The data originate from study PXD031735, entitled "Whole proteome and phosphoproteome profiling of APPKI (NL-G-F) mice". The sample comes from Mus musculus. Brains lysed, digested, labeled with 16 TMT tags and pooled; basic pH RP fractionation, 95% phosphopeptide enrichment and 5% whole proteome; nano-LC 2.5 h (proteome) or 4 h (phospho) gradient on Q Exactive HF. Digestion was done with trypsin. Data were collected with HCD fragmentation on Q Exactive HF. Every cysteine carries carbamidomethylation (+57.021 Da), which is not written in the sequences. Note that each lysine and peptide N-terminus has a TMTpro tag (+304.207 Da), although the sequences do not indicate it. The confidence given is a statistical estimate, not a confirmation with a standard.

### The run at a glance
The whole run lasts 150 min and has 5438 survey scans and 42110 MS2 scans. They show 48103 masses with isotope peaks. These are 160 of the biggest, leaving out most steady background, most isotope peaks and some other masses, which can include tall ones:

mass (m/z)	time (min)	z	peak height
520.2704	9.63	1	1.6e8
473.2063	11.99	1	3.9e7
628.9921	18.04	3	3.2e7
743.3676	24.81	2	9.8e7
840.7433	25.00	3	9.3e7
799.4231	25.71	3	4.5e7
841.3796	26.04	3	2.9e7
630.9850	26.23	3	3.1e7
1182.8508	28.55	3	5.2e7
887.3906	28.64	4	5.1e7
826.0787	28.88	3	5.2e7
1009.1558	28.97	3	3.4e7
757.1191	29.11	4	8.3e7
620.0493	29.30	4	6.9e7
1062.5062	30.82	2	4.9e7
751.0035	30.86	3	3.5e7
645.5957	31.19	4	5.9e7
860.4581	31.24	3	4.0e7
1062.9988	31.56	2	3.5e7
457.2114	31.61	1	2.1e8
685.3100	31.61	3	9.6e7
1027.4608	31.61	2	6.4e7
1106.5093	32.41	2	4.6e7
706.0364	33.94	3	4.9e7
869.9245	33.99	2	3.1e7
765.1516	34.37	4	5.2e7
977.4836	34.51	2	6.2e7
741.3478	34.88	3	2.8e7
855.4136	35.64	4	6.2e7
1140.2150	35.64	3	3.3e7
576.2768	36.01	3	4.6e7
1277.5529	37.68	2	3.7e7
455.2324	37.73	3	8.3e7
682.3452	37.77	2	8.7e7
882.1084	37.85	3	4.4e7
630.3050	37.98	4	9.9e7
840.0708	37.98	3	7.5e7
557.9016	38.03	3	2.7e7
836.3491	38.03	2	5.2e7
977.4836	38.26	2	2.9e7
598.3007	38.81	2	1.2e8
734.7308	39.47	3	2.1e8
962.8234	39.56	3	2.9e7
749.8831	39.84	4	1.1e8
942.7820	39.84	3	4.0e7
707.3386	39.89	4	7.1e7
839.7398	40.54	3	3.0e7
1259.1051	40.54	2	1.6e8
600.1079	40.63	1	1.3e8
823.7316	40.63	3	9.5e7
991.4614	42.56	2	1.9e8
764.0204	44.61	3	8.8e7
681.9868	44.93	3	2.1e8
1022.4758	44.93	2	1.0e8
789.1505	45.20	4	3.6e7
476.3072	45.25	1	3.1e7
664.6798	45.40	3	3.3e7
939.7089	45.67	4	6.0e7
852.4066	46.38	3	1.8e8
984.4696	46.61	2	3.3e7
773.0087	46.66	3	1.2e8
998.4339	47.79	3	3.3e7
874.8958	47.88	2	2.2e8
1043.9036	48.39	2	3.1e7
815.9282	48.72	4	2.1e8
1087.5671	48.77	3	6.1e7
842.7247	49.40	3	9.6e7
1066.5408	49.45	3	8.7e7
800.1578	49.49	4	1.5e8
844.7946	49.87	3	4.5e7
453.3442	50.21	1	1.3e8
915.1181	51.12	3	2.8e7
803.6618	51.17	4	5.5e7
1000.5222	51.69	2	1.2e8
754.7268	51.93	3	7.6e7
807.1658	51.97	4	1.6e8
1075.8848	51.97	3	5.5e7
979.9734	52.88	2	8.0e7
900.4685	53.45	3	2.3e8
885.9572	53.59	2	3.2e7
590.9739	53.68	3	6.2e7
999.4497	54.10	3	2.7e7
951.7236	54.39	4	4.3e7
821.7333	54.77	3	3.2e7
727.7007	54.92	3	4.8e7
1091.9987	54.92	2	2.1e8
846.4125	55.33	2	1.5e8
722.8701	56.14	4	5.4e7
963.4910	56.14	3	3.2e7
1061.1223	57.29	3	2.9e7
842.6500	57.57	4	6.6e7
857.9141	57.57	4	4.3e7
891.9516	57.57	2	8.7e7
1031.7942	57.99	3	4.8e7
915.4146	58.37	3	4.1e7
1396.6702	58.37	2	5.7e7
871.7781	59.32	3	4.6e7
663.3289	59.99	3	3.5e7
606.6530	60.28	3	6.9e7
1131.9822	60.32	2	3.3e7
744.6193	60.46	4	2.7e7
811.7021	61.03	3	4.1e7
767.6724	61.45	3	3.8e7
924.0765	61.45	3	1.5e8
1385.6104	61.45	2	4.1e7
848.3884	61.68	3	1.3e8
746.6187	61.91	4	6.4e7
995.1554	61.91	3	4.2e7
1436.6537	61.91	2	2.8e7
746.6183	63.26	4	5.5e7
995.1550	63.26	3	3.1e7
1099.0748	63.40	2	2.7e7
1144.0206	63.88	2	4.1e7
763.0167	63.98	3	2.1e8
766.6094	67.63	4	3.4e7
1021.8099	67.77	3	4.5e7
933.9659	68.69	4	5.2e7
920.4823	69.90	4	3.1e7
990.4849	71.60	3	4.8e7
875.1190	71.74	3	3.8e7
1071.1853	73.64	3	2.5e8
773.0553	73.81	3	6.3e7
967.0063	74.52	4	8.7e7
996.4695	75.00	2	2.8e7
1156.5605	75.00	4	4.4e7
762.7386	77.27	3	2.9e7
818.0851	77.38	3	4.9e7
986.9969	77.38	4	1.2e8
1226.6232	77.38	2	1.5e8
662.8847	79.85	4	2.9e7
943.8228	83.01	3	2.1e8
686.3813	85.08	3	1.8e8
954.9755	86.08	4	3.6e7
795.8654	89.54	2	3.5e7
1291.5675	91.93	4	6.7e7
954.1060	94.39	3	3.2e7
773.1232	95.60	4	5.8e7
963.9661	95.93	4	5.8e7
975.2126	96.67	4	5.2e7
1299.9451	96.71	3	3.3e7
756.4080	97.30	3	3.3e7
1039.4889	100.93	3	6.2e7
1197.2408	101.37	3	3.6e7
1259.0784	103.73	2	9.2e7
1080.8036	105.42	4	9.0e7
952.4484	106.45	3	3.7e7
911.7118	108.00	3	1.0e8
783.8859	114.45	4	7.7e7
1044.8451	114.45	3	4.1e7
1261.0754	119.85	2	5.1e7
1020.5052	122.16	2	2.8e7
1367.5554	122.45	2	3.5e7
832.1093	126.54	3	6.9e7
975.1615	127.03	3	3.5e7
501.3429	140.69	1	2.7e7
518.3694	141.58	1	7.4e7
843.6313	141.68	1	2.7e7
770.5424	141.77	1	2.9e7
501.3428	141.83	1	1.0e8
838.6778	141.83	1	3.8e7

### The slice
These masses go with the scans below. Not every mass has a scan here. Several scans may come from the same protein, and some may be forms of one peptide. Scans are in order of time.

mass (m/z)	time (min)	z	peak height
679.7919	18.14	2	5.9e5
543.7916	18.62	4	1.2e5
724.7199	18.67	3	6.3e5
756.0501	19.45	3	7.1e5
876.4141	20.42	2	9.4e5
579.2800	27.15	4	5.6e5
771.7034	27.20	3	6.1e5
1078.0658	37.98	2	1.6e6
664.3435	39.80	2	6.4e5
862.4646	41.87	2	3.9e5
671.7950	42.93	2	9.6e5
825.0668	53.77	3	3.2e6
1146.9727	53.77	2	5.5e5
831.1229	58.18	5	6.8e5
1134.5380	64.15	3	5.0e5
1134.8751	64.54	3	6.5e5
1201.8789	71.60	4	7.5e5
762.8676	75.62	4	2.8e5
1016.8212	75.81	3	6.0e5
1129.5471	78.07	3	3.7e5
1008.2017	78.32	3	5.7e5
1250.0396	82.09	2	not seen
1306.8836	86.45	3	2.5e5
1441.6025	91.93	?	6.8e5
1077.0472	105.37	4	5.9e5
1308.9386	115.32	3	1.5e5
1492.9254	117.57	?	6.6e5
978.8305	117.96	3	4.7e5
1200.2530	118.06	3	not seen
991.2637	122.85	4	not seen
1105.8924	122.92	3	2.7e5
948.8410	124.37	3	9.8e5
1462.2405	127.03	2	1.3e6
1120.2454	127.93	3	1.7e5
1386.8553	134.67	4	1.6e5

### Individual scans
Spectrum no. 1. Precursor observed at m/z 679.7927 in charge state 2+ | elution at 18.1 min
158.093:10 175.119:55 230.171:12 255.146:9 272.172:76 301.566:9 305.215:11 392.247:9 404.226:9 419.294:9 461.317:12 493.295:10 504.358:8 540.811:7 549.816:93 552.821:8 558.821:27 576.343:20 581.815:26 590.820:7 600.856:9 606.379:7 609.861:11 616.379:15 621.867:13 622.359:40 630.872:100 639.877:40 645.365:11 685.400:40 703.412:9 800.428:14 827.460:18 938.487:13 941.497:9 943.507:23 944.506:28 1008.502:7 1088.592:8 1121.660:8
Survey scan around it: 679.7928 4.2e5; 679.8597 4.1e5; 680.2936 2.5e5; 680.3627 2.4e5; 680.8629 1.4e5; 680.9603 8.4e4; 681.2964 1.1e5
First choice: STLS[Phospho]M[Oxidation]S[Phospho]PR
Confidence: near certain
From: Protein phosphatase 1 regulatory subunit 1A (Ppp1r1a, Q9ERT9)
Assigned peaks: 272.172 -> y2, 175.119 -> y1, 305.215 -> cleaved tag, 158.093 -> y1-17, 493.295 -> b2, 392.247 -> b1, 255.146 -> y2-17, 606.379 -> b3

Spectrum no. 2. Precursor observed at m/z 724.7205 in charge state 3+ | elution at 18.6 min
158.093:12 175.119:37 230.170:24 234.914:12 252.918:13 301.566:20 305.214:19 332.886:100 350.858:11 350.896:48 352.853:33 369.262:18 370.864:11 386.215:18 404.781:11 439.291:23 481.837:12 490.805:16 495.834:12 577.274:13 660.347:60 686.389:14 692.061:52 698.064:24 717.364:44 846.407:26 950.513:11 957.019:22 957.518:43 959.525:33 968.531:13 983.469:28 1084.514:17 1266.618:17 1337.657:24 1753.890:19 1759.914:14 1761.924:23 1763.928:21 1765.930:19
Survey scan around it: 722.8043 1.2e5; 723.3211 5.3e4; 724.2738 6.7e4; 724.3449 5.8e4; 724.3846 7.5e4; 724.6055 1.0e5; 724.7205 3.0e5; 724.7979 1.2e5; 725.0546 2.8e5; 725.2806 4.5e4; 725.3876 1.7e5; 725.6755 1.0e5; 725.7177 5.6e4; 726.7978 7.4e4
First choice: KAS[Phospho]LTHEQQQSAR
Confidence: near certain
From: MICOS complex subunit Mic25 (Chchd6, Q91VN4)
Assigned peaks: 692.061 -> precursor-98(3+), 717.364 -> y6, 175.119 -> y1, 983.469 -> y8, 846.407 -> y7, 1337.657 -> y12-98, 439.291 -> b3-98(2+), 305.214 -> cleaved tag, 369.262 -> b1(2+), 1084.514 -> y9, 1266.618 -> y11-98, 495.834 -> b4-98(2+), 158.093 -> y1-17, 404.781 -> b2(2+)

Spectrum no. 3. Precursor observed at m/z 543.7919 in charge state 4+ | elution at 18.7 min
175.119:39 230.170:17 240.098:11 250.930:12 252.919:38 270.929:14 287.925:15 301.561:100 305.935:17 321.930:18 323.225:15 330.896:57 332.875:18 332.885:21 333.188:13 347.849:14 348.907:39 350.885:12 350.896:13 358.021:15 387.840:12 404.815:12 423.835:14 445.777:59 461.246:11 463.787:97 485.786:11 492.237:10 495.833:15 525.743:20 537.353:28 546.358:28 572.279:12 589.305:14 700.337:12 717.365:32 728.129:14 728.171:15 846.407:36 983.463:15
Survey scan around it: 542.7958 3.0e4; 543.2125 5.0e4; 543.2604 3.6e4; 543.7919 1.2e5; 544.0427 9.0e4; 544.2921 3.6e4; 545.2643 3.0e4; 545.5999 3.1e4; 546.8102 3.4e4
The same neutral mass as scan 2, in a different charge state and at about the same time. The peaks in common include that scan's y1, y6, y7 and y8.
First choice: KAS[Phospho]LTHEQQQSAR
Confidence: very likely
Next best: KASLT[Phospho]HEQQQSAR (long shot)
Localization is not certain.
From: MICOS complex subunit Mic25 (Chchd6, Q91VN4)
Assigned peaks (best match): 175.119 -> y1, 846.407 -> y7, 717.365 -> y6, 546.358 -> b5-98(2+), 983.463 -> y8, 495.833 -> b4-98(2+), 589.305 -> y5, 333.188 -> y3, 572.279 -> y5-17, 700.337 -> y6-17, 461.246 -> y4, 492.237 -> y8(2+)

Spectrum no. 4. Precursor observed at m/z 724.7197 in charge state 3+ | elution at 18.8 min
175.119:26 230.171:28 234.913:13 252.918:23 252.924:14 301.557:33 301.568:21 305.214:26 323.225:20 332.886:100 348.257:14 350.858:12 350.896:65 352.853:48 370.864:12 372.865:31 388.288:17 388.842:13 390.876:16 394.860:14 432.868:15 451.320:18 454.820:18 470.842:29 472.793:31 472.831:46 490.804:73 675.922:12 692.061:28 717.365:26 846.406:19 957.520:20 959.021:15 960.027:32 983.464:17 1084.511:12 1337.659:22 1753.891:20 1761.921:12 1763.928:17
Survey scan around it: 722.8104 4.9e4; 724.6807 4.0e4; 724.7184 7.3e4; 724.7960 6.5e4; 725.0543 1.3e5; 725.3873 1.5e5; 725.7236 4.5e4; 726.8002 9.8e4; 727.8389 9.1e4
The same neutral mass as scan 3, at another charge and at about the same time. Recurring here: that scan's y1, y6, y7 and y8.
First choice: KAS[Phospho]LTHEQQQSAR
Confidence: likely
Next best: KASLT[Phospho]HEQQQSAR (long shot)
Localization is not certain.
From: MICOS complex subunit Mic25 (Chchd6, Q91VN4)
Assigned peaks (best match): 692.061 -> precursor-98(3+), 175.119 -> y1, 305.214 -> cleaved tag, 717.365 -> y6, 1337.659 -> y12-98, 846.406 -> y7, 983.464 -> y8, 1084.511 -> y9

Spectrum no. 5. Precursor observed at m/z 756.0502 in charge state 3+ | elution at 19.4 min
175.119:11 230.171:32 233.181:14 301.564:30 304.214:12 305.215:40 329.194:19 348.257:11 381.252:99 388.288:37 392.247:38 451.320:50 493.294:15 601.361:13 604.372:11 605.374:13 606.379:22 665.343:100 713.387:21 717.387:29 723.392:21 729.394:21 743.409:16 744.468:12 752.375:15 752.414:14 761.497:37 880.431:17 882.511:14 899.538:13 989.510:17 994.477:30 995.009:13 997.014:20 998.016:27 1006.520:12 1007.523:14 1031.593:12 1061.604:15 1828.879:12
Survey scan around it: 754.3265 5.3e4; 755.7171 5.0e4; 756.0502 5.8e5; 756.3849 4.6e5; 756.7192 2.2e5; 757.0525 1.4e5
First choice: STGDSQNLGSSS[Phospho]PGRK
Confidence: likely
Next best: STGDSQNLGSS[Phospho]SPGRK (long shot); STGDSQNLGS[Phospho]SSPGRK (long shot)
Localization is not certain.
From: Growth arrest-specific protein 7 (Gas7, Q60780)
Assigned peaks (best match): 665.343 -> b4, 381.252 -> y4(2+), 451.320 -> y1, 305.215 -> cleaved tag, 392.247 -> b1, 761.497 -> y4, 994.477 -> b7, 723.392 -> precursor-98(3+), 880.431 -> b6, 1061.604 -> y8-98, 752.375 -> b5, 493.294 -> b2, 752.414 -> y12-98(2+), 744.468 -> y4-17, 304.214 -> y2(2+)

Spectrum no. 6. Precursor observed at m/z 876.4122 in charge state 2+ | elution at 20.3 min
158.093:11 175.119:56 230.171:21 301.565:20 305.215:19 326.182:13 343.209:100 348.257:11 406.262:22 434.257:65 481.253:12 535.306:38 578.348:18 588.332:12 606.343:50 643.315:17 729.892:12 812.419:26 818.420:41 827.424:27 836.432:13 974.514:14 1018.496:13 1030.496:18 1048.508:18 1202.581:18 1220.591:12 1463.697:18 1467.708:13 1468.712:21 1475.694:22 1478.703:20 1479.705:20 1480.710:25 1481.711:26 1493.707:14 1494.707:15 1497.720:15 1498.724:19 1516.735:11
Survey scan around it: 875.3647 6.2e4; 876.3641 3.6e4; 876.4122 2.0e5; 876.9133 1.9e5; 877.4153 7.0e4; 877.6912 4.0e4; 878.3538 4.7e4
First choice: ETAPTSTYSS[Phospho]PAR
Confidence: toss-up
Next best: ETAPTS[Phospho]TYSSPAR (long shot); ETAPTSTYS[Phospho]SPAR (long shot); ETAPTST[Phospho]YSSPAR (long shot)
Localization is not certain.
From: Heat shock 70 kDa protein 12A (Hspa12a, Q8K0U4)
Assigned peaks (best match): 343.209 -> y3, 434.257 -> b1, 175.119 -> y1, 606.343 -> b3, 535.306 -> b2, 827.424 -> precursor-98(2+), 406.262 -> a1, 305.215 -> cleaved tag, 1048.508 -> y10-98, 578.348 -> a3, 974.514 -> b7-18, 326.182 -> y3-17, 588.332 -> b3-18, 1220.591 -> y12-98, 158.093 -> y1-17

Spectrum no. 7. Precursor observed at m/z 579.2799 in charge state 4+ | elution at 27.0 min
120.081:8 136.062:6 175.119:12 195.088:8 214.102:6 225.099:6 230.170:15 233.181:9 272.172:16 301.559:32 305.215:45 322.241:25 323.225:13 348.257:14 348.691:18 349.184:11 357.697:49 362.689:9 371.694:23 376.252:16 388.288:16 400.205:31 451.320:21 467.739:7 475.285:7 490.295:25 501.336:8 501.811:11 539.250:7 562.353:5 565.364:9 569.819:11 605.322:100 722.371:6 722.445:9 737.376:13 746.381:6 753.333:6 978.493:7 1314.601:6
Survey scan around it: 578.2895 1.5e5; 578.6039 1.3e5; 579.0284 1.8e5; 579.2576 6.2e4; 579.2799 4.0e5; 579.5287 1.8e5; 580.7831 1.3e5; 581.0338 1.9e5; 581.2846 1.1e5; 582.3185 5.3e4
First choice: ANDHGYDNFRS[Phospho]SNK at M+1
Confidence: toss-up
Next best: ANDHGYDNFRSS[Phospho]NK at M+1 (toss-up)
Localization is not certain.
From: Endothelin receptor type B (Ednrb, P48302)
Assigned peaks (best match): 605.322 -> b3, 305.215 -> cleaved tag, 400.205 -> b5(2+), 490.295 -> b2, 371.694 -> b4(2+), 451.320 -> y1, 376.252 -> b1, 348.257 -> a1, 737.376 -> y10-98(2+), 569.819 -> y7-98(2+), 565.364 -> y2, 362.689 -> b4-18(2+), 195.088 -> internal HG, 120.081 -> immonium F, 539.250 -> b7(2+)

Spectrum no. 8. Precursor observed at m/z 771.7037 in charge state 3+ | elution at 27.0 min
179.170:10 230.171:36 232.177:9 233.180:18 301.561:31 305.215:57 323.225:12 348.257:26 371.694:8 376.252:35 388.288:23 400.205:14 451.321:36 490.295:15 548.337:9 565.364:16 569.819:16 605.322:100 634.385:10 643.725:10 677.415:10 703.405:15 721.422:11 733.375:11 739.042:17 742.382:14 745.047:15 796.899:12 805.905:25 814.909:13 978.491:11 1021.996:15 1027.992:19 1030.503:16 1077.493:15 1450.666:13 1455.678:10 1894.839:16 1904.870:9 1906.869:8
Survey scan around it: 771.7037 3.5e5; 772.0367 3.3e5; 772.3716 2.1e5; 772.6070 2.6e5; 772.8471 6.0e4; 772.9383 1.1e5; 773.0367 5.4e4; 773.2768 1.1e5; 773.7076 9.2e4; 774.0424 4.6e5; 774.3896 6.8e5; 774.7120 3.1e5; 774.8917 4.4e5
First choice: ANDHGYDNFRSS[Phospho]NK
Confidence: likely
Next best: ANDHGYDNFRS[Phospho]SNK (long shot)
Localization is not certain.
From: Endothelin receptor type B (Ednrb, P48302)
Assigned peaks (best match): 605.322 -> b3, 305.215 -> cleaved tag, 451.321 -> y1, 376.252 -> b1, 348.257 -> a1, 805.905 -> y11-98(2+), 739.042 -> precursor-98(3+), 569.819 -> y7-98(2+), 565.364 -> y2, 490.295 -> b2, 1077.493 -> b7, 742.382 -> b4, 400.205 -> b5(2+), 721.422 -> y4-98, 634.385 -> y3-98, 548.337 -> y2-17, 371.694 -> b4(2+)

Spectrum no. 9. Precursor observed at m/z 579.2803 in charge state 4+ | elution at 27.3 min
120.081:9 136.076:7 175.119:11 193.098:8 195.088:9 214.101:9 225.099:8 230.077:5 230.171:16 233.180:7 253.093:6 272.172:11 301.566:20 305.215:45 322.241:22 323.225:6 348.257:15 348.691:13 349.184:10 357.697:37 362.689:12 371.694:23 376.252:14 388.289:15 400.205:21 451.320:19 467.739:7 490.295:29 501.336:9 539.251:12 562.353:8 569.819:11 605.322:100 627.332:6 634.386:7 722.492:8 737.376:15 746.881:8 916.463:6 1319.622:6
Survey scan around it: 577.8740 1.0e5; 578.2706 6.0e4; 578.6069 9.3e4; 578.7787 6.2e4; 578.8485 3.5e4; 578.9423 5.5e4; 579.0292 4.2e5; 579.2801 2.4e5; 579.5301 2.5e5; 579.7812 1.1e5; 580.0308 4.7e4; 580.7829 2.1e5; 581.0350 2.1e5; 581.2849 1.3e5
First choice: ANDHGYDNFRSS[Phospho]NK at M+1
Confidence: toss-up
Next best: ANDHGYDNFRS[Phospho]SNK at M+1 (toss-up)
Localization is not certain.
From: Endothelin receptor type B (Ednrb, P48302)
Assigned peaks (best match): 605.322 -> b3, 305.215 -> cleaved tag, 490.295 -> b2, 371.694 -> b4(2+), 400.205 -> b5(2+), 451.320 -> y1, 348.257 -> a1, 737.376 -> y10-98(2+), 376.252 -> b1, 362.689 -> b4-18(2+), 539.251 -> b7(2+), 569.819 -> y7-98(2+), 195.088 -> internal HG, 120.081 -> immonium F, 225.099 -> internal DH-28, 634.386 -> y3-98, 136.076 -> immonium Y, 253.093 -> internal DH, 627.332 -> y8-98(2+), 230.077 -> internal ND

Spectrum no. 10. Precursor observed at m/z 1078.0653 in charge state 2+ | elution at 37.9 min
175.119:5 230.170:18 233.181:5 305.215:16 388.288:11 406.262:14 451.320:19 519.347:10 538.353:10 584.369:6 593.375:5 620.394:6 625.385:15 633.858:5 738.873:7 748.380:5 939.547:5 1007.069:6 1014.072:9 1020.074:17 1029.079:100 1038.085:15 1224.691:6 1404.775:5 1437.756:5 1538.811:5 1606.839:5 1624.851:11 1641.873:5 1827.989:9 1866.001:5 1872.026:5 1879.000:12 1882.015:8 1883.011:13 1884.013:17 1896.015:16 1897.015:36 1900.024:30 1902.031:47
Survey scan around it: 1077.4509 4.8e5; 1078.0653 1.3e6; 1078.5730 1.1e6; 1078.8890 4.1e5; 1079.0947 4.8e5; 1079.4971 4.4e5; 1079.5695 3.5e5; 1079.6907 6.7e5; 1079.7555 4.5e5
First choice: TLTSGS[Phospho]RESNISSK
Confidence: toss-up
Next best: TLTS[Phospho]GSRESNISSK (toss-up)
Localization is not certain.
From: BTB/POZ domain-containing protein KCTD16 (Kctd16, Q5DTY9)
Assigned peaks (best match): 1029.079 -> precursor-98(2+), 451.320 -> y1, 305.215 -> cleaved tag, 625.385 -> y3, 406.262 -> b1, 538.353 -> y2, 519.347 -> b2, 1224.691 -> y8, 620.394 -> b3, 1606.839 -> b13-98, 939.547 -> y6, 1538.811 -> y12-98, 1437.756 -> y11-98

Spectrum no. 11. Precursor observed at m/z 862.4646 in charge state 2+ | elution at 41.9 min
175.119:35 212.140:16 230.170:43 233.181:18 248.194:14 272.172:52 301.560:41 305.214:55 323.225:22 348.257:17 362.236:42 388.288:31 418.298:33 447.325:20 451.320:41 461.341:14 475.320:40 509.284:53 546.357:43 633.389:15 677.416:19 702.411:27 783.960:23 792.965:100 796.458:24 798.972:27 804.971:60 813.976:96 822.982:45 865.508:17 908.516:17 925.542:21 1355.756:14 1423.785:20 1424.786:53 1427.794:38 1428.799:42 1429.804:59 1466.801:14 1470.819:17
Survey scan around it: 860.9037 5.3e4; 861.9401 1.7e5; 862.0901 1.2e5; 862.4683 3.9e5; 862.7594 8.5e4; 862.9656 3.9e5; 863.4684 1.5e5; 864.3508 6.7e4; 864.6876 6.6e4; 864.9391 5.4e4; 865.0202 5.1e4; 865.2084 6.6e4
First choice: GLASS[Phospho]PTGGALRPR
Confidence: likely
Next best: GLASSPT[Phospho]GGALRPR (long shot)
Localization is not certain.
From: Proline-rich transmembrane protein 3 (Prrt3, Q6PE13)
Assigned peaks (best match): 305.214 -> cleaved tag, 272.172 -> y2, 546.357 -> b3, 362.236 -> b1, 475.320 -> b2, 175.119 -> y1, 702.411 -> b5-98, 447.325 -> a2, 633.389 -> b4

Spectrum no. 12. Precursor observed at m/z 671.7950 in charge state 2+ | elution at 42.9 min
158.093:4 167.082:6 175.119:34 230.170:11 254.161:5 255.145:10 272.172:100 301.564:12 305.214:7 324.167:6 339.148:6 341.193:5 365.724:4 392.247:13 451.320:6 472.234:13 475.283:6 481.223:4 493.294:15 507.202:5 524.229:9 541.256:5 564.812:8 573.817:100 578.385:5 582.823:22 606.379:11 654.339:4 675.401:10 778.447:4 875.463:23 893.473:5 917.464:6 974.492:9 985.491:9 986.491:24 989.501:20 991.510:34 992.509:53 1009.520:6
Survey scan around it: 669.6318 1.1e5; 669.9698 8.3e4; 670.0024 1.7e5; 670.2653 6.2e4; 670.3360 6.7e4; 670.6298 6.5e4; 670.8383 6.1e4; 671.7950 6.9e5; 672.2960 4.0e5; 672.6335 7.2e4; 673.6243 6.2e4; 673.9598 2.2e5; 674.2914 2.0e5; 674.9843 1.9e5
Relative to scan 1, this peptide measures about 16.00 Da lighter. The peaks in common include that scan's b1, b2, b3, y1 and y2.
First choice: STLS[Phospho]MS[Phospho]PR
Confidence: near certain
From: Protein phosphatase 1 regulatory subunit 1A (Ppp1r1a, Q9ERT9)
Assigned peaks: 272.172 -> y2, 175.119 -> y1, 493.294 -> b2, 472.234 -> y4-98, 392.247 -> b1, 606.379 -> b3, 675.401 -> b4-98, 255.145 -> y2-17, 305.214 -> cleaved tag, 475.283 -> b2-18, 341.193 -> y3-98, 578.385 -> a3, 254.161 -> y2-18, 158.093 -> y1-17

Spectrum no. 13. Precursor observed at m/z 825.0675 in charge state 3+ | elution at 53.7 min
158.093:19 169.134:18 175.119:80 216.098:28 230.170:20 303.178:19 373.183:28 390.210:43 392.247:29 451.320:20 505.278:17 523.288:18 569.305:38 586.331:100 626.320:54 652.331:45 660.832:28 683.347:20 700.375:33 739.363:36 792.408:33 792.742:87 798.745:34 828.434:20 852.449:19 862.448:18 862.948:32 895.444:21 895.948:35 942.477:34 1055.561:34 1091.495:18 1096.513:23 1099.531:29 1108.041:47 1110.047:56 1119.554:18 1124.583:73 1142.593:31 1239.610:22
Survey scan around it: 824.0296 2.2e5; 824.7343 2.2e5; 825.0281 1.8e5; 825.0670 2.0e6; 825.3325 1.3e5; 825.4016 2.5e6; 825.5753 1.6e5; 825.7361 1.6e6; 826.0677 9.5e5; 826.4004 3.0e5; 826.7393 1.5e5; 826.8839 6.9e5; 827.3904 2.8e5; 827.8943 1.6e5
First choice: SMESLRQDS[Phospho]LNQNPVSQR
Confidence: near certain
From: Glutamate receptor ionotropic, NMDA 2A (Grin2a, P35436)
Assigned peaks: 586.331 -> y5, 792.742 -> precursor-98(3+) M+1, 175.119 -> y1, 1124.583 -> y10-98, 626.320 -> b8(2+), 652.331 -> b3, 390.210 -> y3, 569.305 -> y5-17, 739.363 -> b4, 895.948 -> b13-98(2+) M+1, 1055.561 -> y9, 942.477 -> y8, 700.375 -> y6, 792.408 -> precursor-98(3+), 862.948 -> y15-98(2+) M+1, 392.247 -> b1, 660.832 -> b9-98(2+), 216.098 -> internal SQ, 373.183 -> y3-17, 1239.610 -> y11-98, 895.444 -> b13-98(2+), 828.434 -> y7, 683.347 -> y6-17, 303.178 -> y2, 852.449 -> b5, 158.093 -> y1-17, 862.448 -> y15-98(2+), 523.288 -> b2, 505.278 -> b2-18

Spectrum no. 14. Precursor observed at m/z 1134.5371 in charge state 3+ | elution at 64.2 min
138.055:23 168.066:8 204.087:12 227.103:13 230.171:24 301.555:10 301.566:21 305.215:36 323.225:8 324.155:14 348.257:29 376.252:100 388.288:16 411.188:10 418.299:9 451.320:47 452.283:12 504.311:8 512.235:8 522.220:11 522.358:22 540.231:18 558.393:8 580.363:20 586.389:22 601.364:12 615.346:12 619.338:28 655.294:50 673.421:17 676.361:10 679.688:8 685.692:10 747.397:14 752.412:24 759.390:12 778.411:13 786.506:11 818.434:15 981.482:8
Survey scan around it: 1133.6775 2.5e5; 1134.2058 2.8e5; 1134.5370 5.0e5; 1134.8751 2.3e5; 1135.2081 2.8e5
First choice: AQDGAAMEM[Oxidation]QPLKS[Phospho]EEGGDGDEK
Confidence: toss-up
Next best: AQDGAAM[Oxidation]EMQPLKS[Phospho]EEGGDGDEK (toss-up)
Localization is not certain.
From: Plasma membrane calcium-transporting ATPase 1 (Atp2b1, G5E829)
Assigned peaks (best match): 376.252 -> b1, 451.320 -> y1, 305.215 -> cleaved tag, 348.257 -> a1, 619.338 -> b3, 752.412 -> y4, 580.363 -> y2, 818.434 -> b6, 747.397 -> b5, 676.361 -> b4, 981.482 -> y7, 504.311 -> b2

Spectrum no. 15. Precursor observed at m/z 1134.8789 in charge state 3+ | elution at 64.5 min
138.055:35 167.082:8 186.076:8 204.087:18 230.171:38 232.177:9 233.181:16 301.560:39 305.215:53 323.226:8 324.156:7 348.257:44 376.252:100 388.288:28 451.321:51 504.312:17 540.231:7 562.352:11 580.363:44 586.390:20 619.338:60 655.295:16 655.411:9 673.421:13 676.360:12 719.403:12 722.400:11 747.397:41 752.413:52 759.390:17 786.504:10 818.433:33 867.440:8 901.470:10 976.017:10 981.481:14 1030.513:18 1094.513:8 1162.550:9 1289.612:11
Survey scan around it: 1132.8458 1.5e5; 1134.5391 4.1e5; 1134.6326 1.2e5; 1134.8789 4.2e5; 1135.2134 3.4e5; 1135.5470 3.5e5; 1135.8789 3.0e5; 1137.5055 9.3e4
First choice: AQDGAAM[Oxidation]EMQPLKS[Phospho]EEGGDGDEK at M+1
Confidence: very likely
Next best: AQDGAAMEM[Oxidation]QPLKS[Phospho]EEGGDGDEK at M+1 (long shot)
Localization is not certain.
From: Plasma membrane calcium-transporting ATPase 1 (Atp2b1, G5E829)
Assigned peaks (best match): 376.252 -> b1, 619.338 -> b3, 305.215 -> cleaved tag, 752.413 -> y4, 451.321 -> y1, 580.363 -> y2, 348.257 -> a1, 747.397 -> b5, 818.433 -> b6, 1030.513 -> b8-64, 504.312 -> b2, 981.481 -> y7, 719.403 -> a5, 676.360 -> b4, 1289.612 -> b10-64, 562.352 -> y2-18, 976.017 -> y13-98(2+), 901.470 -> b7-64, 867.440 -> y5, 1094.513 -> b8

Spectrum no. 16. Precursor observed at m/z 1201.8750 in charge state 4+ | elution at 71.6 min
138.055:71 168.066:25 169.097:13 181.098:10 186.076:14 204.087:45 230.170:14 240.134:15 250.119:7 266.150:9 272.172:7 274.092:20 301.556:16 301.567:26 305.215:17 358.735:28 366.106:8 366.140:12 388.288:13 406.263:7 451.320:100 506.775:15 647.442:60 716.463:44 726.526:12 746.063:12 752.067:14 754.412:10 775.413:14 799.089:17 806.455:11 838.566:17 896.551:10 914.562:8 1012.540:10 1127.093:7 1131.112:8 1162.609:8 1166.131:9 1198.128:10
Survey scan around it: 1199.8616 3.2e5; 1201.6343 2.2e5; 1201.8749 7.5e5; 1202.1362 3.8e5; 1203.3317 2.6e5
First choice: TKPM[Oxidation]ASVSNAHTSSTQAAPAAVTAPTLSSNQGTPTS[Phospho]PVK at M+2
Confidence: very likely
From: Protein phosphatase 1 regulatory subunit 12A (Ppp1r12a, Q9DBR7)
Assigned peaks: 451.320 -> y1, 647.442 -> y3, 716.463 -> y4-98, 358.735 -> y4-98(2+), 305.215 -> cleaved tag, 799.089 -> b18(3+), 838.566 -> b2, 240.134 -> internal AAP, 506.775 -> y6(2+), 775.413 -> b17(3+), 169.097 -> internal AP, 806.455 -> b10(2+), 1012.540 -> y6, 1198.128 -> b18(2+), 366.106 -> internal PTS[Phospho], 1162.609 -> b17(2+), 914.562 -> y6-98, 1127.093 -> b16(2+), 406.263 -> b1

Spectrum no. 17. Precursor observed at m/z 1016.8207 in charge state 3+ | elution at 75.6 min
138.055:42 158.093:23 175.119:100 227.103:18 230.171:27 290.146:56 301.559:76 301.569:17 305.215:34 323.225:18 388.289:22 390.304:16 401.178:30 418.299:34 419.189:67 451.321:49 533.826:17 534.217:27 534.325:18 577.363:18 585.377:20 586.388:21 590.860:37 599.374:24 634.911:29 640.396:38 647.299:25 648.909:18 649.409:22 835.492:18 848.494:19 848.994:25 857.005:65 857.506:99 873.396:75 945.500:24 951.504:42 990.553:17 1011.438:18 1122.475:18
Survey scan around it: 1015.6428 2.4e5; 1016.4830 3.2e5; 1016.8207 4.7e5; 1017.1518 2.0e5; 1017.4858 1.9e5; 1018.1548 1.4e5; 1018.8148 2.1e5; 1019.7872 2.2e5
First choice: RRPTPATLVLTSDQS[Phospho]S[Phospho]PEIDEDR at M+1
Confidence: very likely
From: Protein phosphatase 1 regulatory subunit 1A (Ppp1r1a, Q9ERT9)
Assigned peaks: 175.119 -> y1, 857.506 -> b13(2+) M+1, 873.396 -> y7, 419.189 -> y3, 857.005 -> b13(2+), 290.146 -> y2, 640.396 -> b9-17(2+), 590.860 -> b8-17(2+), 305.215 -> cleaved tag, 401.178 -> y3-18, 534.217 -> y4, 848.994 -> b13-17(2+) M+1, 647.299 -> y5, 599.374 -> b8(2+), 158.093 -> y1-17, 649.409 -> b9(2+) M+1, 848.494 -> b13-17(2+), 227.103 -> internal PE, 534.325 -> b7-18(2+) M+1, 648.909 -> b9(2+), 533.826 -> b7-18(2+)

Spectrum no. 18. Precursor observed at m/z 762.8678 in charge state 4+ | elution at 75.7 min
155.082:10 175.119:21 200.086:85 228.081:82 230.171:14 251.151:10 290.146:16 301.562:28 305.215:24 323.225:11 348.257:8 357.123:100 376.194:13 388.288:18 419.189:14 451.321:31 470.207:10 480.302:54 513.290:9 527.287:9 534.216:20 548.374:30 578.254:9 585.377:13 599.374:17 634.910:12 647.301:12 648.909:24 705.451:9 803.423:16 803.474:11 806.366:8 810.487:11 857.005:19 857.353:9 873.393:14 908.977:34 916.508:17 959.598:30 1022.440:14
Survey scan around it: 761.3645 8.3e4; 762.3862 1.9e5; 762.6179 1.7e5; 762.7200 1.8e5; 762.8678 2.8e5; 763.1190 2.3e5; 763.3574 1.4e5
First choice: RRPTPATLVLTSDQS[Phospho]S[Phospho]PEIDEDR at M+1
Confidence: likely
From: Protein phosphatase 1 regulatory subunit 1A (Ppp1r1a, Q9ERT9), if the peptide is right
Assigned peaks: 648.909 -> b9(2+), 305.215 -> cleaved tag, 175.119 -> y1, 534.216 -> y4, 857.005 -> b13(2+), 599.374 -> b8(2+), 290.146 -> y2, 419.189 -> y3, 873.393 -> y7, 647.301 -> y5, 705.451 -> b10(2+)

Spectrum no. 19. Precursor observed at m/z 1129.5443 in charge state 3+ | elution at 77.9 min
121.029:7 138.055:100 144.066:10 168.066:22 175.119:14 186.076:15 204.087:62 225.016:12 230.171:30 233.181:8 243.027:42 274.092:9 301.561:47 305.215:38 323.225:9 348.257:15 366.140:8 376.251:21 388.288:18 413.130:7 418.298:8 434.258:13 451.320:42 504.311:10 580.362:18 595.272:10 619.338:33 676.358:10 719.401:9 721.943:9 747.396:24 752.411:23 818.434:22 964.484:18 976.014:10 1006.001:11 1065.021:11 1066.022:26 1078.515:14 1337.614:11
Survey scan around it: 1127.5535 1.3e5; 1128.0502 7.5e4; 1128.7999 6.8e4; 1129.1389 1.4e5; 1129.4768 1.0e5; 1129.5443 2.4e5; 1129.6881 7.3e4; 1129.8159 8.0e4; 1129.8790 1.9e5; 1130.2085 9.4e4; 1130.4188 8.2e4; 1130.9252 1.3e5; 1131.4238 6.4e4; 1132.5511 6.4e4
First choice: AQDGAAMEMQPLKS[Phospho]EEGGDGDEK at M+1
Confidence: near certain
From: Plasma membrane calcium-transporting ATPase 1 (Atp2b1, G5E829)
Assigned peaks: 451.320 -> y1, 305.215 -> cleaved tag, 619.338 -> b3, 747.396 -> b5, 752.411 -> y4, 818.434 -> b6, 376.251 -> b1, 580.362 -> y2, 348.257 -> a1, 1078.515 -> b8, 1065.021 -> b14-18(2+), 1337.614 -> b10, 676.358 -> b4, 504.311 -> b2, 976.014 -> y13-98(2+), 719.401 -> a5

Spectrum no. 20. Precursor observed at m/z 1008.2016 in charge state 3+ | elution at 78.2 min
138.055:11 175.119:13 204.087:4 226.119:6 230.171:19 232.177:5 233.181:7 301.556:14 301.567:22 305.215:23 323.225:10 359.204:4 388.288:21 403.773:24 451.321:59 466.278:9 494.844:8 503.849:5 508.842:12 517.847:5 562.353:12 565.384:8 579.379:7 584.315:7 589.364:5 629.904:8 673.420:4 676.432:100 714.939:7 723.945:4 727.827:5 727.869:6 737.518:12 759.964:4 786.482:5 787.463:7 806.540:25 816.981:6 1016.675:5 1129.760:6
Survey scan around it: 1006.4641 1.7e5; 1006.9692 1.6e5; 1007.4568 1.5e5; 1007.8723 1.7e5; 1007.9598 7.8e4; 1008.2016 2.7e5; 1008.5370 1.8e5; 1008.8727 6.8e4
First choice: KS[Phospho]PLIESTANMENNQPQK at M+1
Confidence: very likely
From: Protein phosphatase 1 regulatory subunit 12A (Ppp1r12a, Q9DBR7)
Assigned peaks: 676.432 -> y3, 451.321 -> y1, 806.540 -> b2-98, 403.773 -> b2-98(2+), 305.215 -> cleaved tag, 562.353 -> y2-17, 508.842 -> b4-98(2+), 737.518 -> b1, 629.904 -> b6-98(2+), 565.384 -> b5-98(2+), 787.463 -> y4-17, 579.379 -> y2, 226.119 -> internal QP, 1129.760 -> b5-98, 786.482 -> y4-18, 1016.675 -> b4-98, 673.420 -> b7-98(2+), 723.945 -> b8-98(2+)

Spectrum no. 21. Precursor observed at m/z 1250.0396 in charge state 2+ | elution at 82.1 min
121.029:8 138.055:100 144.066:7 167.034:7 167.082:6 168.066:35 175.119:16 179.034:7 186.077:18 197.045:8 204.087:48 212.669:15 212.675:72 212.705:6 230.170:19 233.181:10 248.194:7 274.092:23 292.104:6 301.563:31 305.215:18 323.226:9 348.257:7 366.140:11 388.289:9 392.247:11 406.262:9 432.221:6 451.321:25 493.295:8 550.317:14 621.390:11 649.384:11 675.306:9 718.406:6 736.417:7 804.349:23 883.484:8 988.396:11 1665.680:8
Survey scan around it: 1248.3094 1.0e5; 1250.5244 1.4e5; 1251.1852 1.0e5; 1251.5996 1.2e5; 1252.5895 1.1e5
First choice: STGVSFWTQDS[Phospho]DENEQER
Confidence: very likely
Next best: STGVSFWT[Phospho]QDSDENEQER (long shot)
Localization is not certain.
From: Protein phosphatase 1 regulatory subunit 12A (Ppp1r12a, Q9DBR7)
Assigned peaks (best match): 804.349 -> y6, 305.215 -> cleaved tag, 175.119 -> y1, 550.317 -> b3, 988.396 -> y8-98, 649.384 -> b4, 392.247 -> b1, 621.390 -> a4, 675.306 -> y5, 493.295 -> b2, 1665.680 -> y13-98, 883.484 -> b6, 736.417 -> b5, 718.406 -> b5-18, 432.221 -> y3

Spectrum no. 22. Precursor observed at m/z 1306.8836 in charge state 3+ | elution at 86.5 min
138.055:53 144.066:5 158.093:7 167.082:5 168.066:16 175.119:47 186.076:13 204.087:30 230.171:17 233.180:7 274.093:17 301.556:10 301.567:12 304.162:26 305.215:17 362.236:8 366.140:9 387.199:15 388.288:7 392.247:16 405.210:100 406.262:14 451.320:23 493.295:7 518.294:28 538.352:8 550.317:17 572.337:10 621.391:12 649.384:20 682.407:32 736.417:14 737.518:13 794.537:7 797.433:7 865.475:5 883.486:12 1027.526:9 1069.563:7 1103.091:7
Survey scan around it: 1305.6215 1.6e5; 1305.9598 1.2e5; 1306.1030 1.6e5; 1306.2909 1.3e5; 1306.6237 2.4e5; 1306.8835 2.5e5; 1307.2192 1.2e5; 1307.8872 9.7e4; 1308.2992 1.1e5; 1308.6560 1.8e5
First choice: STGVSFWT[Phospho]QDS[Phospho]DEN[Deamidated]EQERQSDTEDGSSK
Confidence: toss-up
Next best: STGVSFWT[Phospho]QDS[Phospho]DENEQ[Deamidated]ERQSDTEDGSSK (long shot); STGVSFWT[Phospho]QDS[Phospho]DENEQERQ[Deamidated]SDTEDGSSK (long shot); STGVSFWT[Phospho]Q[Deamidated]DS[Phospho]DENEQERQSDTEDGSSK (long shot)
From: Protein phosphatase 1 regulatory subunit 12A (Ppp1r12a, Q9DBR7), if the peptide is right
Assigned peaks (best match): 682.407 -> y4, 451.320 -> y1, 649.384 -> b4, 550.317 -> b3, 305.215 -> cleaved tag, 392.247 -> b1, 736.417 -> b5, 621.391 -> a4, 883.486 -> b6, 1027.526 -> y7, 538.352 -> y2, 1069.563 -> b7, 493.295 -> b2, 797.433 -> y5, 865.475 -> b6-18

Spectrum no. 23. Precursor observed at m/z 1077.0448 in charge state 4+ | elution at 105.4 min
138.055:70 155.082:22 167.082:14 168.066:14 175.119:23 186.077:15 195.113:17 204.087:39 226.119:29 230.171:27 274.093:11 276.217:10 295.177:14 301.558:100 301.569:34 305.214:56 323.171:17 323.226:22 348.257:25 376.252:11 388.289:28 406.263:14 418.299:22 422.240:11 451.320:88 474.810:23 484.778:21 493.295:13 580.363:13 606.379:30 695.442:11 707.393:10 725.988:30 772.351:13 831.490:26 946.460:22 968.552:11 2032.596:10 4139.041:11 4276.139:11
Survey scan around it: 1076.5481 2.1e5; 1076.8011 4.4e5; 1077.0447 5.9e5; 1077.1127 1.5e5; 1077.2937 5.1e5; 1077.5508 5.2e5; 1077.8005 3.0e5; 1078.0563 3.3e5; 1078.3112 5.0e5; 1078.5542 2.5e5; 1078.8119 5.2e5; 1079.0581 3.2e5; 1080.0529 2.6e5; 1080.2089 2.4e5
First choice: no peptide assigned

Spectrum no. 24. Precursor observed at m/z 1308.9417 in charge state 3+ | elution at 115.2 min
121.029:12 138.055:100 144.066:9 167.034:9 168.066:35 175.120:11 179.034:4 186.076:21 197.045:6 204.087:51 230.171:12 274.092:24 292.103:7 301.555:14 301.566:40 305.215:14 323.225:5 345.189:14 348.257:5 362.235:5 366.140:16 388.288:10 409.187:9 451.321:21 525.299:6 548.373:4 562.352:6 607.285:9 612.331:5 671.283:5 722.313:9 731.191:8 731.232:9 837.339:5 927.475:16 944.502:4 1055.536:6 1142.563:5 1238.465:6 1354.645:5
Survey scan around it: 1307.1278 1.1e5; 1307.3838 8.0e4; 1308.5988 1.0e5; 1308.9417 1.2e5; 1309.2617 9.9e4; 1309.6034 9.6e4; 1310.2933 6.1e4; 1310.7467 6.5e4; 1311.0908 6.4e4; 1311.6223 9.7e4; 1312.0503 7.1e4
First choice: GYSSLDQSPDEKPLVALDTDS[Phospho]DDDFDM[Oxidation]SR at M+2
Confidence: toss-up
Next best: GYSSLDQSPDEKPLVALDT[Phospho]DSDDDFDM[Oxidation]SR at M+2 (toss-up)
Localization is not certain.
From: Protein FAM219A (Fam219a, Q9D772)
Assigned peaks (best match): 927.475 -> b6, 345.189 -> y3-64, 305.215 -> cleaved tag, 175.120 -> y1, 607.285 -> y5-64, 722.313 -> y6-64, 409.187 -> y3, 525.299 -> b2, 1055.536 -> b7, 362.235 -> b1, 1142.563 -> b8, 837.339 -> y7-64, 1354.645 -> b10, 612.331 -> b3, 671.283 -> y5

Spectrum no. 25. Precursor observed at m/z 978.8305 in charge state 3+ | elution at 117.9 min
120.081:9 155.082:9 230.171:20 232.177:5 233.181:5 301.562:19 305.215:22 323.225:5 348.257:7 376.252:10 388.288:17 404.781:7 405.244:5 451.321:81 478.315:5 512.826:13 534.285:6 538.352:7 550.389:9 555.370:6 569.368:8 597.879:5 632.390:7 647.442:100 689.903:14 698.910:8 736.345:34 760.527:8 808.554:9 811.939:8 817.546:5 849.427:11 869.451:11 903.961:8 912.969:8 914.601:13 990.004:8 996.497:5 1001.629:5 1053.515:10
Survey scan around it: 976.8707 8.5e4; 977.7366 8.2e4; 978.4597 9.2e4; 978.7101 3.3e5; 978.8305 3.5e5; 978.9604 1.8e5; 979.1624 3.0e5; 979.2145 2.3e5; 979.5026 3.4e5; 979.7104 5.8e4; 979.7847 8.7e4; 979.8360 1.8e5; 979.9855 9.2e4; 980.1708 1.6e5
First choice: AKFS[Phospho]IGSDEDDS[Phospho]PGLPVK
Confidence: very likely
Next best: AKFS[Phospho]IGS[Phospho]DEDDSPGLPVK (long shot)
Localization is not certain.
From: Anion exchange protein 3 (Slc4a3, P16283)
Assigned peaks (best match): 647.442 -> y3, 451.321 -> y1, 305.215 -> cleaved tag, 914.601 -> y6, 512.826 -> b4-98(2+), 376.252 -> b1, 550.389 -> y2, 120.081 -> immonium F, 808.554 -> b2, 155.082 -> internal PG, 569.368 -> b5-98(2+), 760.527 -> y4, 698.910 -> b8-98(2+), 348.257 -> a1, 404.781 -> b2(2+), 478.315 -> b3(2+), 817.546 -> y5, 597.879 -> b6-98(2+)

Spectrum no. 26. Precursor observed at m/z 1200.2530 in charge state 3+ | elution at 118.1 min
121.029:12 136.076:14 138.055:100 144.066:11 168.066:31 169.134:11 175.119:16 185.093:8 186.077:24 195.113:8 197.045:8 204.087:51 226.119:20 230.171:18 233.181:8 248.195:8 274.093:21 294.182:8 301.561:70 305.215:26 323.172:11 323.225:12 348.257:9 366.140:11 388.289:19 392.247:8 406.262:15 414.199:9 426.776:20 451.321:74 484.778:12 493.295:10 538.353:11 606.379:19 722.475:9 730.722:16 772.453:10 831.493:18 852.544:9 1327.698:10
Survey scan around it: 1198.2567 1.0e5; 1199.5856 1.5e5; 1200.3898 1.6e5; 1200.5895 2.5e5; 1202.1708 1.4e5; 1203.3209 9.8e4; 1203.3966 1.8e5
First choice: TSLPQHVMEPPVGAAAAGTS[Phospho]GSS[Phospho]LDSFSK at M+1
Confidence: long shot
Next best: TSLPQHVMEPPVGAAAAGTSGS[Phospho]S[Phospho]LDSFSK at M+1 (long shot); TSLPQHVMEPPVGAAAAGTS[Phospho]GS[Phospho]SLDSFSK at M+1 (long shot); TSLPQHVMEPPVGAAAAGT[Phospho]SGSS[Phospho]LDSFSK at M+1 (long shot)
Localization is not certain.
From: Proline-rich transmembrane protein 3 (Prrt3, Q6PE13), if the peptide is right
Assigned peaks (best match): 451.321 -> y1, 305.215 -> cleaved tag, 606.379 -> b3, 831.493 -> b5, 406.262 -> b1, 484.778 -> b6(2+), 538.353 -> y2, 1327.698 -> b9, 493.295 -> b2, 772.453 -> y4, 294.182 -> internal PPV

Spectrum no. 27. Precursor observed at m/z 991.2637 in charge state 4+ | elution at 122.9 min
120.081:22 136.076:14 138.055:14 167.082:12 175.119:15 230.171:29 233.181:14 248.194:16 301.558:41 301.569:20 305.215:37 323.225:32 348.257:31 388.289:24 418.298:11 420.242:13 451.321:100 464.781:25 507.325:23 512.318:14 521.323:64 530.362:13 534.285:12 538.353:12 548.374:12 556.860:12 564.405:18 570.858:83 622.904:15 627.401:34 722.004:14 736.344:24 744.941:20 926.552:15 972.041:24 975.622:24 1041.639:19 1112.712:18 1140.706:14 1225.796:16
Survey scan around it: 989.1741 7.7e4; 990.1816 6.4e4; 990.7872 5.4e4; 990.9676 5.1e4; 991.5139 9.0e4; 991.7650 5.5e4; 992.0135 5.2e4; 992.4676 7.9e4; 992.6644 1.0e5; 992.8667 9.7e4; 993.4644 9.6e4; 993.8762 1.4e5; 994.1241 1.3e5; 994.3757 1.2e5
First choice: RPTPATLVLTS[Phospho]DQSS[Phospho]PEIDEDRIPNSLLK at M+1
Confidence: toss-up
Next best: RPTPATLVLTSDQS[Phospho]S[Phospho]PEIDEDRIPNSLLK at M+1 (long shot); RPTPATLVLT[Phospho]SDQSS[Phospho]PEIDEDRIPNSLLK at M+1 (long shot); RPTPATLVLTS[Phospho]DQS[Phospho]SPEIDEDRIPNSLLK at M+1 (long shot)
Localization is not certain.
From: Protein phosphatase 1 regulatory subunit 1A (Ppp1r1a, Q9ERT9)
Assigned peaks (best match): 451.321 -> y1, 570.858 -> b8(2+), 521.323 -> b7(2+), 305.215 -> cleaved tag, 627.401 -> b9(2+), 464.781 -> b6(2+), 975.622 -> y6, 972.041 -> y14(2+), 744.941 -> y10(2+), 1041.639 -> b7, 564.405 -> y2, 1112.712 -> a8, 622.904 -> y8(2+), 512.318 -> b7-18(2+), 1140.706 -> b8

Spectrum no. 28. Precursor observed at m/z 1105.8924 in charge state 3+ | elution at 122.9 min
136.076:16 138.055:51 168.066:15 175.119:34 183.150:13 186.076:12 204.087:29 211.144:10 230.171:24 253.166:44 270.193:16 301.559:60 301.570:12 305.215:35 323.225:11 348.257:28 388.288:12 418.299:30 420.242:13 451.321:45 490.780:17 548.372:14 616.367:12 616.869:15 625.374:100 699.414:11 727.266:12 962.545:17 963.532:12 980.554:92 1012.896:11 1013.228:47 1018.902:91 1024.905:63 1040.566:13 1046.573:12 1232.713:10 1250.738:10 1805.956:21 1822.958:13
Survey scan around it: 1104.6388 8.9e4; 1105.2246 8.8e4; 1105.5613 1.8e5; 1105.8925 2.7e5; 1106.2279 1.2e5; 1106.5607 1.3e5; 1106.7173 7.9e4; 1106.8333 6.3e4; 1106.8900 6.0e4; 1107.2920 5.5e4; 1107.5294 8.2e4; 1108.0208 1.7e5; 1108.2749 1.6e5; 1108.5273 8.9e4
First choice: M[Oxidation]S[Phospho]RGSVGPAPSLS[Phospho]ELDLRPPSPINLSR at M+2
Confidence: long shot
Next best: M[Oxidation]SRGS[Phospho]VGPAPSLS[Phospho]ELDLRPPSPINLSR at M+2 (long shot); M[Oxidation]S[Phospho]RGSVGPAPS[Phospho]LSELDLRPPSPINLSR at M+2 (long shot); M[Oxidation]SRGS[Phospho]VGPAPS[Phospho]LSELDLRPPSPINLSR at M+2 (long shot)
Localization is not certain.
From: Proline-rich transmembrane protein 3 (Prrt3, Q6PE13), if the peptide is right
Assigned peaks (best match): 625.374 -> y11(2+), 980.554 -> y9, 305.215 -> cleaved tag, 175.119 -> y1, 962.545 -> y9-18, 490.780 -> y9(2+), 616.869 -> y11-18(2+) M+1, 616.367 -> y11-18(2+), 963.532 -> y9-17, 699.414 -> y6, 1232.713 -> y11-17

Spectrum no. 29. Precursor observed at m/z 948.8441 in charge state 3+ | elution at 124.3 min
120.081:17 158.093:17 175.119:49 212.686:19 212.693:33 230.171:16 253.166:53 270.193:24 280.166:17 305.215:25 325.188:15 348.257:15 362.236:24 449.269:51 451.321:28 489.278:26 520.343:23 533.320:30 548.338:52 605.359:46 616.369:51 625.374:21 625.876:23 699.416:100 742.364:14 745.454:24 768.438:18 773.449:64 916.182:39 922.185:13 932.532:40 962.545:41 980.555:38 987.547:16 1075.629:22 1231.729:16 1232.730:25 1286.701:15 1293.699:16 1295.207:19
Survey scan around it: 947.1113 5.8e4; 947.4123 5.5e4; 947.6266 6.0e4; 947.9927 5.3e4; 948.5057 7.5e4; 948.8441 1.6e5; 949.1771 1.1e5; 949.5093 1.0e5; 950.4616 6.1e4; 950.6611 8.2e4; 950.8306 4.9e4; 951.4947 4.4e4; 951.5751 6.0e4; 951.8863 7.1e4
First choice: GSVGPAPSLSELDLRPPS[Phospho]PINLSR at M+1
Confidence: very likely
From: Proline-rich transmembrane protein 3 (Prrt3, Q6PE13)
Assigned peaks: 699.416 -> y6, 773.449 -> b6, 548.338 -> b3, 449.269 -> b2, 616.369 -> y11-98(2+), 175.119 -> y1, 605.359 -> b4, 962.545 -> y9-98, 980.555 -> b17-18(2+), 489.278 -> y4, 305.215 -> cleaved tag, 1232.730 -> y11-98 M+1, 745.454 -> a6, 362.236 -> b1, 270.193 -> internal LR, 520.343 -> a3, 768.438 -> y7-98, 158.093 -> y1-17, 1231.729 -> y11-98, 1286.701 -> b11, 325.188 -> internal PIN

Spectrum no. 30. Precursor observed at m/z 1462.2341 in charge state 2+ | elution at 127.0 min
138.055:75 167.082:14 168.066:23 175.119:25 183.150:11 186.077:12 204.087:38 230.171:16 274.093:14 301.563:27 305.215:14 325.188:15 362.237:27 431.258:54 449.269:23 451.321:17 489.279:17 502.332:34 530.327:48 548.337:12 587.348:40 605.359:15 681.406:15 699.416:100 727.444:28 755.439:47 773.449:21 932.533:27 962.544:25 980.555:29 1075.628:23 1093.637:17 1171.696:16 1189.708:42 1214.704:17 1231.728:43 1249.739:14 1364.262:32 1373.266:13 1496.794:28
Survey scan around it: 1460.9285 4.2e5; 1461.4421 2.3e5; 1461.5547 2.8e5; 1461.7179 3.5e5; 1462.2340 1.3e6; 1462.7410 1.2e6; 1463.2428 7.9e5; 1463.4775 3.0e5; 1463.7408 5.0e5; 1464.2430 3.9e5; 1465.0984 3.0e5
First choice: GSVGPAPS[Phospho]LSELDLRPPS[Phospho]PINLSR
Confidence: likely
Next best: GSVGPAPSLS[Phospho]ELDLRPPS[Phospho]PINLSR (long shot)
Localization is not certain.
From: Proline-rich transmembrane protein 3 (Prrt3, Q6PE13)
Assigned peaks (best match): 699.416 -> y6, 431.258 -> b2-18, 530.327 -> b3-18, 755.439 -> b6-18, 1231.728 -> y11-98, 587.348 -> b4-18, 980.555 -> b17-98(2+), 1496.794 -> b13-98, 362.237 -> b1, 175.119 -> y1, 962.544 -> y9-98, 449.269 -> b2, 773.449 -> b6, 489.279 -> y4, 681.406 -> y6-18, 325.188 -> internal PIN, 605.359 -> b4, 305.215 -> cleaved tag, 548.337 -> b3

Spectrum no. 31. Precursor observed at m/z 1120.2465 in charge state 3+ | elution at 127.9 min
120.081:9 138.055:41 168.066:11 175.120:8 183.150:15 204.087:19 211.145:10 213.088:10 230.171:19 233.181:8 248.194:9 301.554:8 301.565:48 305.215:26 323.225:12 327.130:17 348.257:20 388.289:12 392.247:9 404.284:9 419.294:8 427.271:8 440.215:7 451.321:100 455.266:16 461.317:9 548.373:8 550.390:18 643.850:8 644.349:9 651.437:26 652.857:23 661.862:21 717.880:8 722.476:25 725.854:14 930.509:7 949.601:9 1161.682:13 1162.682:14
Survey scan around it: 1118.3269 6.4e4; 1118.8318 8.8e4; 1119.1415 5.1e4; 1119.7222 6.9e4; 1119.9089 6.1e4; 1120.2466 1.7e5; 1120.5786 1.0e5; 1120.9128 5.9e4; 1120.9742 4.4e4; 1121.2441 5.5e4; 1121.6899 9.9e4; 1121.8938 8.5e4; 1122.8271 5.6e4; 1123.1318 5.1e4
First choice: RSS[Phospho]RSFS[Phospho]LDEPPLFIPDNIATVK at M+1
Confidence: long shot
Next best: RSSRS[Phospho]FS[Phospho]LDEPPLFIPDNIATVK at M+1 (long shot); RS[Phospho]SRSFS[Phospho]LDEPPLFIPDNIATVK at M+1 (long shot); RSS[Phospho]RS[Phospho]FSLDEPPLFIPDNIATVK at M+1 (long shot)
Localization is not certain.
From: PHD finger protein 3 (Phf3, B2RQG2), if the peptide is right
Assigned peaks (best match): 451.321 -> y1, 305.215 -> cleaved tag, 651.437 -> y3, 722.476 -> y4, 550.390 -> y2, 327.130 -> internal PDN, 455.266 -> internal PPLF, 1162.682 -> y8 M+1, 1161.682 -> y8, 949.601 -> y6, 461.317 -> b1, 120.081 -> immonium F, 440.215 -> internal IPDN

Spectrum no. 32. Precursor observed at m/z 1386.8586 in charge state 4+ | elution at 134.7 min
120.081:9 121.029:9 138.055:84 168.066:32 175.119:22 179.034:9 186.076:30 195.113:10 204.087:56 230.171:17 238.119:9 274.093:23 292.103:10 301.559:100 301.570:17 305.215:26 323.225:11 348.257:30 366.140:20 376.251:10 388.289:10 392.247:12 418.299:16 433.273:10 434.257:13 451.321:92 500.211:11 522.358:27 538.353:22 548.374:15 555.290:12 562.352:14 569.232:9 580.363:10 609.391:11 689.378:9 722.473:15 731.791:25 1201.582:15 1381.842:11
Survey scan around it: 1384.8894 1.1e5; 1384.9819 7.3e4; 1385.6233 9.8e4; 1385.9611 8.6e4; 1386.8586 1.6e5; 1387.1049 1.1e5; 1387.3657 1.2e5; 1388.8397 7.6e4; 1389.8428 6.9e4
First choice: unidentified

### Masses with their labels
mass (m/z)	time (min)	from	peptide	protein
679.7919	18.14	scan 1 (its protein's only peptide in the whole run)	STLS[Phospho]M[Oxidation]S[Phospho]PR	Ppp1r1a (rests on one peptide)
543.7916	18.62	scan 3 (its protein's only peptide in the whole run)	KAS[Phospho]LTHEQQQSAR (site uncertain)	Chchd6 (rests on one peptide)
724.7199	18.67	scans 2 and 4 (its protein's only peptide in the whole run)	KAS[Phospho]LTHEQQQSAR	Chchd6 (rests on one peptide)
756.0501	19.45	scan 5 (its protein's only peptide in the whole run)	STGDSQNLGSSS[Phospho]PGRK (site uncertain)	Gas7 (rests on one peptide)
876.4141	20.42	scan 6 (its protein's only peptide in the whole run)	ETAPTSTYSS[Phospho]PAR (site uncertain)	Hspa12a (rests on one peptide)
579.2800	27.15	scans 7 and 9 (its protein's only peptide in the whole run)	ANDHGYDNFRS[Phospho]SNK at M+1 (site uncertain)	Ednrb (rests on one peptide)
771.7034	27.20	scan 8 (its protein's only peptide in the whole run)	ANDHGYDNFRSS[Phospho]NK (site uncertain)	Ednrb (rests on one peptide)
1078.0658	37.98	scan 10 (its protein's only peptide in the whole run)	TLTSGS[Phospho]RESNISSK (site uncertain)	Kctd16 (rests on one peptide)
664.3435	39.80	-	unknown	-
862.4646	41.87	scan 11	GLASS[Phospho]PTGGALRPR (site uncertain)	Prrt3
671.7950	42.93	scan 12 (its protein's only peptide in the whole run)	STLS[Phospho]MS[Phospho]PR	Ppp1r1a (rests on one peptide)
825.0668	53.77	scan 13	SMESLRQDS[Phospho]LNQNPVSQR	Grin2a
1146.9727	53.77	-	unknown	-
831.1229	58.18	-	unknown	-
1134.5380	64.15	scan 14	AQDGAAMEM[Oxidation]QPLKS[Phospho]EEGGDGDEK (site uncertain)	Atp2b1
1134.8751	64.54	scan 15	AQDGAAM[Oxidation]EMQPLKS[Phospho]EEGGDGDEK at M+1 (site uncertain)	Atp2b1
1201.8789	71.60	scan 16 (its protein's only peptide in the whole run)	TKPM[Oxidation]ASVSNAHTSSTQAAPAAVTAPTLSSNQGTPTS[Phospho]PVK at M+2	Ppp1r12a (rests on one peptide)
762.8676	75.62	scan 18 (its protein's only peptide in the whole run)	RRPTPATLVLTSDQS[Phospho]S[Phospho]PEIDEDR at M+1 (uncertain)	Ppp1r1a, if the peptide is right (rests on one peptide)
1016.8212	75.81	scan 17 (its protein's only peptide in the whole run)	RRPTPATLVLTSDQS[Phospho]S[Phospho]PEIDEDR at M+1	Ppp1r1a (rests on one peptide)
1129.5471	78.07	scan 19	AQDGAAMEMQPLKS[Phospho]EEGGDGDEK at M+1	Atp2b1
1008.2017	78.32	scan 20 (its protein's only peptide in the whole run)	KS[Phospho]PLIESTANMENNQPQK at M+1	Ppp1r12a (rests on one peptide)
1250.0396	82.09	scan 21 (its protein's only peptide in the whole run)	STGVSFWTQDS[Phospho]DENEQER (site uncertain)	Ppp1r12a (rests on one peptide)
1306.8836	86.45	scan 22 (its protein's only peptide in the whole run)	STGVSFWT[Phospho]QDS[Phospho]DEN[Deamidated]EQERQSDTEDGSSK (only a guess)	Ppp1r12a, if the peptide is right (rests on one peptide)
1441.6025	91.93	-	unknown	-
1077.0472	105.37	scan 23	unknown	-
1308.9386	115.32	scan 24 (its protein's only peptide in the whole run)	GYSSLDQSPDEKPLVALDTDS[Phospho]DDDFDM[Oxidation]SR at M+2 (site uncertain)	Fam219a (rests on one peptide)
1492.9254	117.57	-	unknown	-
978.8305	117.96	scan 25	AKFS[Phospho]IGSDEDDS[Phospho]PGLPVK (site uncertain)	Slc4a3
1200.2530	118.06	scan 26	TSLPQHVMEPPVGAAAAGTS[Phospho]GSS[Phospho]LDSFSK at M+1 (only a guess)	Prrt3, if the peptide is right
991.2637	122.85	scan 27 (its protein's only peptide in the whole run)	RPTPATLVLTS[Phospho]DQSS[Phospho]PEIDEDRIPNSLLK at M+1 (site uncertain)	Ppp1r1a (rests on one peptide)
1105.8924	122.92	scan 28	M[Oxidation]S[Phospho]RGSVGPAPSLS[Phospho]ELDLRPPSPINLSR at M+2 (only a guess)	Prrt3, if the peptide is right
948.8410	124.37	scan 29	GSVGPAPSLSELDLRPPS[Phospho]PINLSR at M+1	Prrt3
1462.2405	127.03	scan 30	GSVGPAPS[Phospho]LSELDLRPPS[Phospho]PINLSR (site uncertain)	Prrt3
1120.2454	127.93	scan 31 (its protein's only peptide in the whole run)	RSS[Phospho]RSFS[Phospho]LDEPPLFIPDNIATVK at M+1 (only a guess)	Phf3, if the peptide is right (rests on one peptide)
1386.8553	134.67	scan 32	unknown	-

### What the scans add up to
- Scans 1, 12, 17 and 27: 3 peptides of Protein phosphatase 1 regulatory subunit 1A (Ppp1r1a, Q9ERT9). These scans cover residues 32-69 of its 171 residues. Scan 18 may belong here too.
- Scans 11, 29 and 30: 2 peptides of Proline-rich transmembrane protein 3 (Prrt3, Q6PE13). These scans cover residues 782-805 and 829-842 of its 971 residues. Scans 26 and 28 may belong here too.
- Scans 16, 20 and 21: 3 peptides of Protein phosphatase 1 regulatory subunit 12A (Ppp1r12a, Q9DBR7). These scans cover residues 298-315, 374-412 and 851-868 of its 1029 residues. Scan 22 may belong here too.